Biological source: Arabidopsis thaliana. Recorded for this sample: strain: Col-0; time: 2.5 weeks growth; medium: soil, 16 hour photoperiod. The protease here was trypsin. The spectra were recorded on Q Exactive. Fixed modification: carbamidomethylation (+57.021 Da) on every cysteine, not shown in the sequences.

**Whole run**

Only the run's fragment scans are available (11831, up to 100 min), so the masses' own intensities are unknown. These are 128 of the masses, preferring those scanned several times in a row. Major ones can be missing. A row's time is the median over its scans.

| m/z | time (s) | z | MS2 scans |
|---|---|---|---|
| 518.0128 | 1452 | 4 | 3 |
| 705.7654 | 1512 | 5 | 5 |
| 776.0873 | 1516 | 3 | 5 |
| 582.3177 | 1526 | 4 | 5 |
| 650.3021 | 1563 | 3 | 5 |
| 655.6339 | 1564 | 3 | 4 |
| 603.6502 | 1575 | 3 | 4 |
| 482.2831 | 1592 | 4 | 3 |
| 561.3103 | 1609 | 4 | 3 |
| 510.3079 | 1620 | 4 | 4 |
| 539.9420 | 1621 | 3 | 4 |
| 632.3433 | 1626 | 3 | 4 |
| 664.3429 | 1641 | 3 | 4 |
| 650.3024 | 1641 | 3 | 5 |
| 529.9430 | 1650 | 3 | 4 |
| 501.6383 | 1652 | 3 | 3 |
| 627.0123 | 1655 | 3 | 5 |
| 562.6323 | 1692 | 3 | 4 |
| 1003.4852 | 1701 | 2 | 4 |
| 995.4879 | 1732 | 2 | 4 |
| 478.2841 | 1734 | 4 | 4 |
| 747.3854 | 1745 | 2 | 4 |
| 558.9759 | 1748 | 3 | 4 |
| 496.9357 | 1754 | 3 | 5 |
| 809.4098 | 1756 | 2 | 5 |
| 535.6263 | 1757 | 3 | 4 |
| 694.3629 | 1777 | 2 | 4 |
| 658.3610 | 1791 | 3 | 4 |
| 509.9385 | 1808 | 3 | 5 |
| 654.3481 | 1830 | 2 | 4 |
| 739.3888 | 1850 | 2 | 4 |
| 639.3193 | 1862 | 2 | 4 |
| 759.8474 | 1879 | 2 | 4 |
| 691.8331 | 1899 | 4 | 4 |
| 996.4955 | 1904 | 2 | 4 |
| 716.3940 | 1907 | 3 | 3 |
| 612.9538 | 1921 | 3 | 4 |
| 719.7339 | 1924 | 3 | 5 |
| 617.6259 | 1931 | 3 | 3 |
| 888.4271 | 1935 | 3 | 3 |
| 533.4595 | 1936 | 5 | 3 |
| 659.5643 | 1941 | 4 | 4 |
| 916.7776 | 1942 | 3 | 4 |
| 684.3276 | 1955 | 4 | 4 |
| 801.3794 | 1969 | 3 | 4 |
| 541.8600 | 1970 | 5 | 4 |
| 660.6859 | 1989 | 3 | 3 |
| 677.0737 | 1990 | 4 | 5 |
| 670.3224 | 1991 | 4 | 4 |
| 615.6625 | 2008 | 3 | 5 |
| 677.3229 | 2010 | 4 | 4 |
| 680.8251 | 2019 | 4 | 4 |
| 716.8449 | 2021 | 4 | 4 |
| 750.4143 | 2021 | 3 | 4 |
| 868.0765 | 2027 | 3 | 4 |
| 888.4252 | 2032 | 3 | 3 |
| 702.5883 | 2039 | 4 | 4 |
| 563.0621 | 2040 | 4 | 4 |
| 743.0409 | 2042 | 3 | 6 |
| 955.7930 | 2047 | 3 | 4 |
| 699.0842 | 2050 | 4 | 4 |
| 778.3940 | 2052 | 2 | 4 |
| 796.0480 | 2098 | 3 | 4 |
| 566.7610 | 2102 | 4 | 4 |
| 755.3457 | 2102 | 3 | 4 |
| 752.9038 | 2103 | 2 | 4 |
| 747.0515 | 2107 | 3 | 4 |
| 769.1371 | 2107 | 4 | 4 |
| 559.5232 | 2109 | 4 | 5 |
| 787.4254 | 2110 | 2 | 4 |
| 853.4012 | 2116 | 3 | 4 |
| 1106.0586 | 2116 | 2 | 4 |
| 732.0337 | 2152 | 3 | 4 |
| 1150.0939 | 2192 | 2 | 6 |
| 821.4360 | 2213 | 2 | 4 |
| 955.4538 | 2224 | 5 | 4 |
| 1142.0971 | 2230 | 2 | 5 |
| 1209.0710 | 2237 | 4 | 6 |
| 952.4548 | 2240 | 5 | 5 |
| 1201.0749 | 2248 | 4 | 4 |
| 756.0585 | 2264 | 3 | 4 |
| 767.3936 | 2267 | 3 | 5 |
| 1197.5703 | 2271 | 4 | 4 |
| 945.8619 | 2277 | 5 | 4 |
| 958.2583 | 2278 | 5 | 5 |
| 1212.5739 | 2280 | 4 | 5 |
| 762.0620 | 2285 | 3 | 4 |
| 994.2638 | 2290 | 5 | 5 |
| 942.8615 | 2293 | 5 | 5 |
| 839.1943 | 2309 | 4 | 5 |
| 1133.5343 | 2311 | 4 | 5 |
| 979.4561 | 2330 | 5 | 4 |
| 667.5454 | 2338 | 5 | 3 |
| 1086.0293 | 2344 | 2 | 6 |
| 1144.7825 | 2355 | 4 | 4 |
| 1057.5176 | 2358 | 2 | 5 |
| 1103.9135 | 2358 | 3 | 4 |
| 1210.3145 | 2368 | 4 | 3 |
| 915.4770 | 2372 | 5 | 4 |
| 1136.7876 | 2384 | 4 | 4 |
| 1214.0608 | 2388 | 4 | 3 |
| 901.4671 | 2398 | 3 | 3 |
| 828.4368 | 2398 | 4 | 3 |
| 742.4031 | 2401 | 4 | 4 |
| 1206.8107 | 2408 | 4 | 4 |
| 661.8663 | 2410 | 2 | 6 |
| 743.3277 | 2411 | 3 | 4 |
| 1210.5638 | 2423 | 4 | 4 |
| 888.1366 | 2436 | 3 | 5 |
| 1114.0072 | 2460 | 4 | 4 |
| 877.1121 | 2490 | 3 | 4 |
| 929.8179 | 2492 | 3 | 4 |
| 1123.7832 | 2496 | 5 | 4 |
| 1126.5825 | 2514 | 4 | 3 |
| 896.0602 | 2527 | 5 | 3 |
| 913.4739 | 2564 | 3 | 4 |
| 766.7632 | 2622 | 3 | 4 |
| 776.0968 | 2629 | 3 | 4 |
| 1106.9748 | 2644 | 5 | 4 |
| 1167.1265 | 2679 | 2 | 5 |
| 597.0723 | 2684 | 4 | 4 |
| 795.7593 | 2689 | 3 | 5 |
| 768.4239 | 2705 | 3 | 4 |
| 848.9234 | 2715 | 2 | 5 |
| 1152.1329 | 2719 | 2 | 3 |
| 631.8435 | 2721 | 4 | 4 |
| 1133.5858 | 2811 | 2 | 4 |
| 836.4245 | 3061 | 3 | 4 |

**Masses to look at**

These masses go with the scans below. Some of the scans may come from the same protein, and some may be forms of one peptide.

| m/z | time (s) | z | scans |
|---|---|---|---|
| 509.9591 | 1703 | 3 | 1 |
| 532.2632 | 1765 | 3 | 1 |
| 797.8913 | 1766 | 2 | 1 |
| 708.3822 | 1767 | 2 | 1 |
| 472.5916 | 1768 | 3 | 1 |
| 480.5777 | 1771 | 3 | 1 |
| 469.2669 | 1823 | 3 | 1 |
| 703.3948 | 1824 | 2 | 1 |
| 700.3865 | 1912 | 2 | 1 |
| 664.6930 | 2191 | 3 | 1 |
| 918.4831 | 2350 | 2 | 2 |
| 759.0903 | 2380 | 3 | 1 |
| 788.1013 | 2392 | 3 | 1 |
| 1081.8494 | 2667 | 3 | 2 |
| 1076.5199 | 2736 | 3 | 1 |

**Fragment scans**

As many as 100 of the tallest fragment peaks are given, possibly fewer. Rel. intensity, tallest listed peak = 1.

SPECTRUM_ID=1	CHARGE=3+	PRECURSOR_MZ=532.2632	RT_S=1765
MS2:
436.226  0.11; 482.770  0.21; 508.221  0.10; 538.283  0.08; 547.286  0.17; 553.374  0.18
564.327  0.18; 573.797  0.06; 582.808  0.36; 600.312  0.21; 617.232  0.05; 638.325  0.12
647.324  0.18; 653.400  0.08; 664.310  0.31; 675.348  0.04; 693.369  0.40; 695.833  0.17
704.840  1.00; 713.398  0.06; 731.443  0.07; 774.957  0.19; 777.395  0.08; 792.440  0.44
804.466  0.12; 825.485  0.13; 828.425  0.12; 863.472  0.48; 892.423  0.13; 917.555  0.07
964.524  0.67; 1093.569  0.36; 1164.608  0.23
Peaks accounted for:
436.226 → y3 +FNR
564.327 → y4 +K
693.369 → y5 +E
792.440 → y6 +V
863.472 → y7 +A
964.524 → y8 +T
482.770 → y8++
1093.569 → y9 +E
547.286 → y9++
1164.608 → y10 +A
582.808 → y10++
647.324 → y11++ +E
704.840 → y12++ +D
675.348 → y5-H2O
538.283 → y9-H2O++
573.797 → y10-H2O++
638.325 → y11-H2O++
695.833 → y12-H2O++
Hits: {"SVDEAETAVEKFNR": "confident"}
From: 31 kDa ribonucleoprotein, chloroplastic (CP31A, Q04836)

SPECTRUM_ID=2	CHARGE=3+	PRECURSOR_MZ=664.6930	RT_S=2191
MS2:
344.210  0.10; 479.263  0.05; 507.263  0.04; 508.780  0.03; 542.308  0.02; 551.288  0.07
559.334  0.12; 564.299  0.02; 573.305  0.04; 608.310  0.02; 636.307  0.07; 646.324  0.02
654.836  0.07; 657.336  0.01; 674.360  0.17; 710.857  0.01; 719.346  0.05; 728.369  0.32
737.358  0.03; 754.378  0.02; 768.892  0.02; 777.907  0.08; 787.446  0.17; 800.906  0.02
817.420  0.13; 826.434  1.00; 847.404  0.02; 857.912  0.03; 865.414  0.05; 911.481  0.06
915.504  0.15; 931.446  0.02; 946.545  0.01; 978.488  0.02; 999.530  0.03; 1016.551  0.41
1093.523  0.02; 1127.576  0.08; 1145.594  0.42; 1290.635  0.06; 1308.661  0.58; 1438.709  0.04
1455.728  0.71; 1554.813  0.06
Peaks accounted for:
559.334 → y5
674.360 → y6 +D
787.446 → y7 +I
915.504 → y8 +Q
1016.551 → y9 +T
508.780 → y9++
1145.594 → y10 +E
573.305 → y10++
1308.661 → y11 +Y
654.836 → y11++
1455.728 → y12 +F
728.369 → y12++
1554.813 → y13 +V
777.907 → y13++
826.434 → y14++ +P
911.481 → y16++ +GI
542.308 → y5-NH3
657.336 → y6-NH3
999.530 → y9-NH3
1127.576 → y10-H2O
564.299 → y10-H2O++
646.324 → y11-NH3++
1438.709 → y12-NH3
768.892 → y13-H2O++
817.420 → y14-H2O++
507.263 → internal PVFY
636.307 → internal PVFYE
737.358 → internal PVFYET
Hits: {"GIGIPVFYETQIDNAAKR": "confident"}
From: Protein disulfide-isomerase LQY1, chloroplastic (LQY1, Q8GSJ6)

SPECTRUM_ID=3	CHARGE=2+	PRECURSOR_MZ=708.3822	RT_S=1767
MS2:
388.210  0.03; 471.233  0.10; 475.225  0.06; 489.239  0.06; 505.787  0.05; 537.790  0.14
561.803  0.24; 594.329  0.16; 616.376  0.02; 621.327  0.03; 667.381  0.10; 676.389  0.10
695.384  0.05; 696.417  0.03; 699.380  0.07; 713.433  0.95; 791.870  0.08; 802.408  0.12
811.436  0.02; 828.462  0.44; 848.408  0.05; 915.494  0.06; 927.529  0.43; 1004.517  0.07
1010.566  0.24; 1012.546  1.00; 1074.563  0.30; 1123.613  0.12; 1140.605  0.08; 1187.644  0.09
Peaks accounted for:
616.376 → y5
713.433 → y6 +P
828.462 → y7 +D
927.529 → y8 +V
1074.563 → y9 +M(+15.99)
537.790 → y9++
1187.644 → y10 +I
594.329 → y10++
489.239 → b4
621.327 → b11++
811.436 → y7-NH3
1010.566 → y9-CH4SO
505.787 → y9-CH4SO++
471.233 → b4-H2O
676.389 → prec-CH4SO++
699.380 → prec-H2O++
475.225 → internal IM(+15.99)VD
Hits: {"EVIM(+15.99)VDPLEAKR": "confident"}
From: hypothetical protein (AT9943_LOCUS16906, A0A7G2F1K9)

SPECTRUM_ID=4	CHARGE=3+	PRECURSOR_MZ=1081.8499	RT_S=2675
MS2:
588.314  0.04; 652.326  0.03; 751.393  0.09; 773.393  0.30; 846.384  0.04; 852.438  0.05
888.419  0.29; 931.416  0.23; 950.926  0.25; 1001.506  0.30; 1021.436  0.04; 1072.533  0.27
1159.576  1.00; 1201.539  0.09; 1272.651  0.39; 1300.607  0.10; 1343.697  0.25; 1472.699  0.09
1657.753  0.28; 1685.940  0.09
Peaks accounted for:
588.314 → y5
773.393 → y7 +GQ
888.419 → y8 +D
1001.506 → y9 +L
1072.533 → y10 +A
1159.576 → y11 +S
1272.651 → y12 +I
1343.697 → y13 +A
652.326 → b6
751.393 → b7 +V
852.438 → b8 +T
1201.539 → b11 +M(+15.99)SD
1300.607 → b12 +V
1657.753 → b15 +DEL
950.926 → b17++ +NE
Hits: {"SRGFGFVTM(+15.99)SDVDELNEAISALDGQNLEGR": "fairly confident"}
From: 31 kDa ribonucleoprotein, chloroplastic (CP31A, Q04836)

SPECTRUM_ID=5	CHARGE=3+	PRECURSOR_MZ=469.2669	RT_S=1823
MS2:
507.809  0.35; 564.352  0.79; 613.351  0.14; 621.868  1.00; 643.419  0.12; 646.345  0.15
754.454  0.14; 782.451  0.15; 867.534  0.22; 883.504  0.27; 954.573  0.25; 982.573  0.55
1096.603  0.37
Peaks accounted for:
507.809 → y9++
564.352 → y10++ +L
621.868 → y11++ +D
613.351 → y11-NH3++
Hits: {"YDLNGRLLTVNK": "fairly confident"}
From: 31 kDa ribonucleoprotein, chloroplastic (CP31A, Q04836)

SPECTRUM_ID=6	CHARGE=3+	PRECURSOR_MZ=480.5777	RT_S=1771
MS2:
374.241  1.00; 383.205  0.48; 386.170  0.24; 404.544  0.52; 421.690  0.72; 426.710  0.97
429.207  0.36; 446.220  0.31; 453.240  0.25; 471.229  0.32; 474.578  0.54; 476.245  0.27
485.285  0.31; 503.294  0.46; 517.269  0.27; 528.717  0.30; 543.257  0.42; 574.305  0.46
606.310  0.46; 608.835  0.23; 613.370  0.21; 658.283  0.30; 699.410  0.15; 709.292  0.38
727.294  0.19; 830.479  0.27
Peaks accounted for:
503.294 → y4
426.710 → y7++ +D(+23.96)PL
476.245 → y8++ +V
606.310 → y10++ +IM(+15.99)
727.294 → b6
485.285 → y4-H2O
574.305 → y10-CH4SO++
471.229 → b4-H2O
709.292 → b6-H2O
474.578 → prec-H2O+++
Hits: {"EVIM(+15.99)VDPLEAKR and an aluminium ion in place of three protons (+23.958 Da), position not fixed by the fragments": "tentative"}
From: hypothetical protein (AT9943_LOCUS16906, A0A7G2F1K9), if the peptide is right

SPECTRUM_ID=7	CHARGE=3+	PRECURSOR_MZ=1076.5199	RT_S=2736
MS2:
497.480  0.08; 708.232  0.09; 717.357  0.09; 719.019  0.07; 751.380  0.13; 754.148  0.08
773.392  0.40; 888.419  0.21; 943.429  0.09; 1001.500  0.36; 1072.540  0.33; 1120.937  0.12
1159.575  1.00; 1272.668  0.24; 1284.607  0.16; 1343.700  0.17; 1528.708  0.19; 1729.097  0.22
Compared with scan 4, the neutral mass is about 15.99 Da lighter. Shared peaks include scan 4's b7, y7, y8, y9, y10, y11, y12 and y13. Shifted by that mass: that scan's b12 to 1284.607.
Peaks accounted for:
773.392 → y7
888.419 → y8 +D
1001.500 → y9 +L
1072.540 → y10 +A
1159.575 → y11 +S
1272.668 → y12 +I
1343.700 → y13 +A
751.380 → b7
1284.607 → b12
Hits: {"SRGFGFVTMSDVDELNEAISALDGQNLEGR": "fairly confident"}
From: 31 kDa ribonucleoprotein, chloroplastic (CP31A, Q04836)

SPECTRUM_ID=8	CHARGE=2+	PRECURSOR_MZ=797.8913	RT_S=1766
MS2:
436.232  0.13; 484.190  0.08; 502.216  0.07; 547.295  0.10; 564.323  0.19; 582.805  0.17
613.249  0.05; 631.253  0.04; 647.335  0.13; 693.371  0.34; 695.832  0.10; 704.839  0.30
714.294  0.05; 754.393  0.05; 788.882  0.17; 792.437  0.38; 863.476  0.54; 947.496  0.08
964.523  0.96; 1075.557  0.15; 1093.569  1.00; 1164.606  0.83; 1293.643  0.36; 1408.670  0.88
Same neutral mass as scan 1, in a different charge state and at about the same time. Recurring here: scan 1's y6, y7, y8, y9, y10, y10++, y11++ and y12++.
Peaks accounted for:
436.232 → y3 +FNR
564.323 → y4 +K
693.371 → y5 +E
792.437 → y6 +V
863.476 → y7 +A
964.523 → y8 +T
1093.569 → y9 +E
1164.606 → y10 +A
582.805 → y10++
1293.643 → y11 +E
647.335 → y11++
1408.670 → y12 +D
704.839 → y12++
502.216 → b5
631.253 → b6 +E
947.496 → y8-NH3
1075.557 → y9-H2O
695.832 → y12-H2O++
613.249 → b6-H2O
714.294 → b7-H2O
788.882 → prec-H2O++
Hits: {"SVDEAETAVEKFNR": "confident"}
From: 31 kDa ribonucleoprotein, chloroplastic (CP31A, Q04836)

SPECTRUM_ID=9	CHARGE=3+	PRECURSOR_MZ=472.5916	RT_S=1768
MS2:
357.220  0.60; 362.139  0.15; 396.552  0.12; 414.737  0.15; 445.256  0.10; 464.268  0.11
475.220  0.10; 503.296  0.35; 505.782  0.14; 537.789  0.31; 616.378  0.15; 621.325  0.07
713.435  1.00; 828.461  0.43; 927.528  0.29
The same neutral mass as scan 3, at another charge and at about the same time. Recurring here: scan 3's b11++, y5, y6, y7, y8 and y9++.
Peaks accounted for:
503.296 → y4
616.378 → y5 +L
713.435 → y6 +P
357.220 → y6++
828.461 → y7 +D
414.737 → y7++
927.528 → y8 +V
464.268 → y8++
537.789 → y9++ +M(+15.99)
396.552 → y10+++ +I
621.325 → b11++
362.139 → internal M(+15.99)VD
475.220 → internal IM(+15.99)VD
Hits: {"EVIM(+15.99)VDPLEAKR": "confident"}
From: hypothetical protein (AT9943_LOCUS16906, A0A7G2F1K9)

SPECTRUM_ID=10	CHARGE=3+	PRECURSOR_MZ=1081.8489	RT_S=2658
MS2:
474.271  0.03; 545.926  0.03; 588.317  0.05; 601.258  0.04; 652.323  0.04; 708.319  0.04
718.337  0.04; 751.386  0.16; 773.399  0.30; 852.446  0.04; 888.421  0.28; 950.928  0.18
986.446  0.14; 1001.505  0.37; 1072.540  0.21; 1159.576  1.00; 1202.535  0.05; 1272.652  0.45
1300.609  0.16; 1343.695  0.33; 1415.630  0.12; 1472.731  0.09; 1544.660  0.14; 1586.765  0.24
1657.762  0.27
Same precursor as scan 4 and at about the same time. Shared peaks include scan 4's y5, y7, y8, y9, y10, y11, y12 and y13.
Peaks accounted for:
474.271 → y4
588.317 → y5 +N
773.399 → y7 +GQ
888.421 → y8 +D
1001.505 → y9 +L
1072.540 → y10 +A
1159.576 → y11 +S
1272.652 → y12 +I
1343.695 → y13 +A
1472.731 → y14 +E
1586.765 → y15 +N
652.323 → b6
751.386 → b7 +V
852.446 → b8 +T
1300.609 → b12
1415.630 → b13 +D
708.319 → b13++
1544.660 → b14 +E
1657.762 → b15 +L
950.928 → b17++ +NE
986.446 → b18++ +A
Hits: {"SRGFGFVTM(+15.99)SDVDELNEAISALDGQNLEGR": "confident"}
From: 31 kDa ribonucleoprotein, chloroplastic (CP31A, Q04836)

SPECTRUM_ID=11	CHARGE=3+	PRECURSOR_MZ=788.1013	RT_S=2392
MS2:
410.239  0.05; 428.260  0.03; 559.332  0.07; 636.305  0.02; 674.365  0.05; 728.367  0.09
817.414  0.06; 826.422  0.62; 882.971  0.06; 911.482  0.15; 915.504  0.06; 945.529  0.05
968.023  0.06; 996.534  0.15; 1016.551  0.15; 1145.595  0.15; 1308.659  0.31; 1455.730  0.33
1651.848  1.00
Compared with scan 2, this peptide measures about 370.22 Da heavier. Recurring here: scan 2's y8, y9, y10, y11, y12, y12++, y14++ and y16++.
Peaks accounted for:
559.332 → y5
674.365 → y6 +D
915.504 → y8 +QI
1016.551 → y9 +T
1145.595 → y10 +E
1308.659 → y11 +Y
1455.730 → y12 +F
728.367 → y12++
1651.848 → y14 +PV
826.422 → y14++
882.971 → y15++ +I
911.482 → y16++ +G
968.023 → y17++ +I
996.534 → y18++ +G
428.260 → y4-NH3
410.239 → b5-H2O
636.305 → internal PVFYE
Hits: {"SVALGIGIPVFYETQIDNAAKR": "confident"}
From: Protein disulfide-isomerase LQY1, chloroplastic (LQY1, Q8GSJ6)

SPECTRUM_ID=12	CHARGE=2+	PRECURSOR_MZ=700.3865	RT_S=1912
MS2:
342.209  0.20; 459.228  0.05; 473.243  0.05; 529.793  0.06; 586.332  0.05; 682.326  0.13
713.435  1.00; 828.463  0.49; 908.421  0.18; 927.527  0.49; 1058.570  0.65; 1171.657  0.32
Compared with scan 3, the neutral mass is about 15.99 Da lighter. The peaks in common include that scan's y6, y7 and y8. Shifted by that mass, divided by the ion's charge: scan 3's b4 to 473.243, y9 to 1058.570, y9++ to 529.793, y10 to 1171.657, y10++ to 586.332.
Peaks accounted for:
713.435 → y6
828.463 → y7 +D
927.527 → y8 +V
1058.570 → y9 +M
529.793 → y9++
1171.657 → y10 +I
586.332 → y10++
342.209 → b3 +EVI
473.243 → b4 +M
459.228 → internal IMVD
Hits: {"EVIMVDPLEAKR": "fairly confident"}
From: hypothetical protein (AT9943_LOCUS16906, A0A7G2F1K9)

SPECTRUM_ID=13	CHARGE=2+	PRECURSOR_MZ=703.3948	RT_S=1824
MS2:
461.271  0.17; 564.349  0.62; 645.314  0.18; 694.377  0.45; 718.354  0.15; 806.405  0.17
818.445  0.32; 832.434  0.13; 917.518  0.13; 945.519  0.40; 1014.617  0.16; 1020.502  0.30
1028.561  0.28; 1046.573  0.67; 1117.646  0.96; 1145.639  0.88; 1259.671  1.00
Peaks accounted for:
461.271 → y4
1014.617 → y9
564.349 → y10++ +L
832.434 → b7
945.519 → b8 +L
1046.573 → b9 +T
1145.639 → b10 +V
1259.671 → b11 +N
1028.561 → b9-H2O
917.518 → a8
1117.646 → a10
694.377 → prec-H2O++
Hits: {"YDLNGRLLTVNK": "confident"}
From: 31 kDa ribonucleoprotein, chloroplastic (CP31A, Q04836)

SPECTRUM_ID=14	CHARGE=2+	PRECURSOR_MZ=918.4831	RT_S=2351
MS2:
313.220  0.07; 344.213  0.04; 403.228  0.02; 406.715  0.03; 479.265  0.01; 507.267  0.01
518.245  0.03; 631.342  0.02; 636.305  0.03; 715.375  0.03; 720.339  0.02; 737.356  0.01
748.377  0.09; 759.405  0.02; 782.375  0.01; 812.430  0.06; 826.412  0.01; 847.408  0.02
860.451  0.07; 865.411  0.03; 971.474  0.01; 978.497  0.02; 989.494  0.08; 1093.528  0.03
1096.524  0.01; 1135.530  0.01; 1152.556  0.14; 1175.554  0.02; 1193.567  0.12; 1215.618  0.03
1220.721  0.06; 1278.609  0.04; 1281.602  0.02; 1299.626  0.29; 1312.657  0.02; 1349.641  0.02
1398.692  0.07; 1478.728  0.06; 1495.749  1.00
Against scan 2, this peptide measures about 156.11 Da lighter. Shifted by that mass: that scan's y5 to 403.228 (y4 here), y7 to 631.342 (y6 here), y8 to 759.405 (y7 here), y9 to 860.451 (y8 here), y10 to 989.494 (y9 here).
Peaks accounted for:
403.228 → y4
631.342 → y6 +ID
759.405 → y7 +Q
860.451 → y8 +T
989.494 → y9 +E
1152.556 → y10 +Y
1299.626 → y11 +F
1398.692 → y12 +V
1495.749 → y13 +P
748.377 → y13++
971.474 → y9-H2O
1135.530 → y10-NH3
1478.728 → y13-NH3
636.305 → internal PVFYE
737.356 → internal PVFYET
Hits: {"GIGIPVFYETQIDNAAK": "confident"}
From: Protein disulfide-isomerase LQY1, chloroplastic (LQY1, Q8GSJ6)

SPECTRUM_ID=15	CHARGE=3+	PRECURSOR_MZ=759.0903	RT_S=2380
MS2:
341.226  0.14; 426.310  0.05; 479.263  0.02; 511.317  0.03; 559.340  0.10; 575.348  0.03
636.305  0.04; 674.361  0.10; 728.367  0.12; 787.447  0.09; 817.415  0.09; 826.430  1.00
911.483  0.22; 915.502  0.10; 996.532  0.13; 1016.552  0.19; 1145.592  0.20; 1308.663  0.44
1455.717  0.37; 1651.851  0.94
Against scan 11, the neutral mass is about 87.03 Da lighter. Recurring here: scan 11's y10, y11, y12, y12++, y14, y14++, y16++ and y18++.
Peaks accounted for:
559.340 → y5
674.361 → y6 +D
787.447 → y7 +I
915.502 → y8 +Q
1016.552 → y9 +T
1145.592 → y10 +E
1308.663 → y11 +Y
1455.717 → y12 +F
728.367 → y12++
1651.851 → y14 +PV
826.430 → y14++
911.483 → y16++ +GI
996.532 → y18++ +GI
817.415 → y14-H2O++
636.305 → internal PVFYE
Hits: {"VALGIGIPVFYETQIDNAAKR": "confident"}
From: Protein disulfide-isomerase LQY1, chloroplastic (LQY1, Q8GSJ6)

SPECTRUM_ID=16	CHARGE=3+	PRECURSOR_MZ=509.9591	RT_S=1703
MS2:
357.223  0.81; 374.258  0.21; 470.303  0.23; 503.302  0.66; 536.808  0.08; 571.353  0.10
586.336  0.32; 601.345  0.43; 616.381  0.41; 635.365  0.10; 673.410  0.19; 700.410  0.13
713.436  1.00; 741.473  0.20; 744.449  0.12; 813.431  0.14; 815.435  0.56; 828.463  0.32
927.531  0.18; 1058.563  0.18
Relative to scan 12, the neutral mass is about 128.10 Da heavier. Recurring here: that scan's y6, y7, y8, y9 and y10++. Shifted by that mass: that scan's b3 to 470.303 (b4 here), b4 to 601.345 (b5 here).
Peaks accounted for:
374.258 → y3 +AKR
503.302 → y4 +E
616.381 → y5 +L
713.436 → y6 +P
357.223 → y6++
828.463 → y7 +D
927.531 → y8 +V
1058.563 → y9 +M
586.336 → y10++ +I
470.303 → b4
601.345 → b5 +M
700.410 → b6 +V
815.435 → b7 +D
Hits: {"KEVIMVDPLEAKR": "confident"}
From: hypothetical protein (AT9943_LOCUS16906, A0A7G2F1K9)

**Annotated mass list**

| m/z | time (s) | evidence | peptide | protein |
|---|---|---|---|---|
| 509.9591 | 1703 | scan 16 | KEVIMVDPLEAKR | hypothetical protein (A0A7G2F1K9) |
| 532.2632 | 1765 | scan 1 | SVDEAETAVEKFNR | CP31A |
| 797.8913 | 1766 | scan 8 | SVDEAETAVEKFNR | CP31A |
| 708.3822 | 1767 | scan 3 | EVIM(+15.99)VDPLEAKR | hypothetical protein (A0A7G2F1K9) |
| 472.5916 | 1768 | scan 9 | EVIM(+15.99)VDPLEAKR | hypothetical protein (A0A7G2F1K9) |
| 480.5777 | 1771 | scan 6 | EVIM(+15.99)VDPLEAKR and an aluminium ion in place of three protons (+23.958 Da), position not fixed by the fragments (only a guess) | hypothetical protein (A0A7G2F1K9), if the peptide is right |
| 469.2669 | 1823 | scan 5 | YDLNGRLLTVNK | CP31A |
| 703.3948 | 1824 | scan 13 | YDLNGRLLTVNK | CP31A |
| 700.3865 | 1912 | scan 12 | EVIMVDPLEAKR | hypothetical protein (A0A7G2F1K9) |
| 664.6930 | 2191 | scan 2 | GIGIPVFYETQIDNAAKR | LQY1 |
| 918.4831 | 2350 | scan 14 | GIGIPVFYETQIDNAAK | LQY1 |
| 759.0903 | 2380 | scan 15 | VALGIGIPVFYETQIDNAAKR | LQY1 |
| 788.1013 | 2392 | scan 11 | SVALGIGIPVFYETQIDNAAKR | LQY1 |
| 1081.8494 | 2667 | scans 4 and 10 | SRGFGFVTM(+15.99)SDVDELNEAISALDGQNLEGR | CP31A |
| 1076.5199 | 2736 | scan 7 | SRGFGFVTMSDVDELNEAISALDGQNLEGR | CP31A |

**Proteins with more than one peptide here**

- Scans 1, 4, 5, 7, 8, 10 and 13: 3 peptides of 31 kDa ribonucleoprotein, chloroplastic (CP31A, Q04836). These scans cover residues 200-225 and 284-313 of its 329 residues.
- Scans 2, 11, 14 and 15: 4 peptides of Protein disulfide-isomerase LQY1, chloroplastic (LQY1, Q8GSJ6). These scans cover residues 60-81 of its 154 residues.
- Scans 3, 9, 12 and 16: 2 peptides of hypothetical protein (AT9943_LOCUS16906, A0A7G2F1K9). These scans cover residues 365-377 of its 443 residues. Scan 6 may belong here too.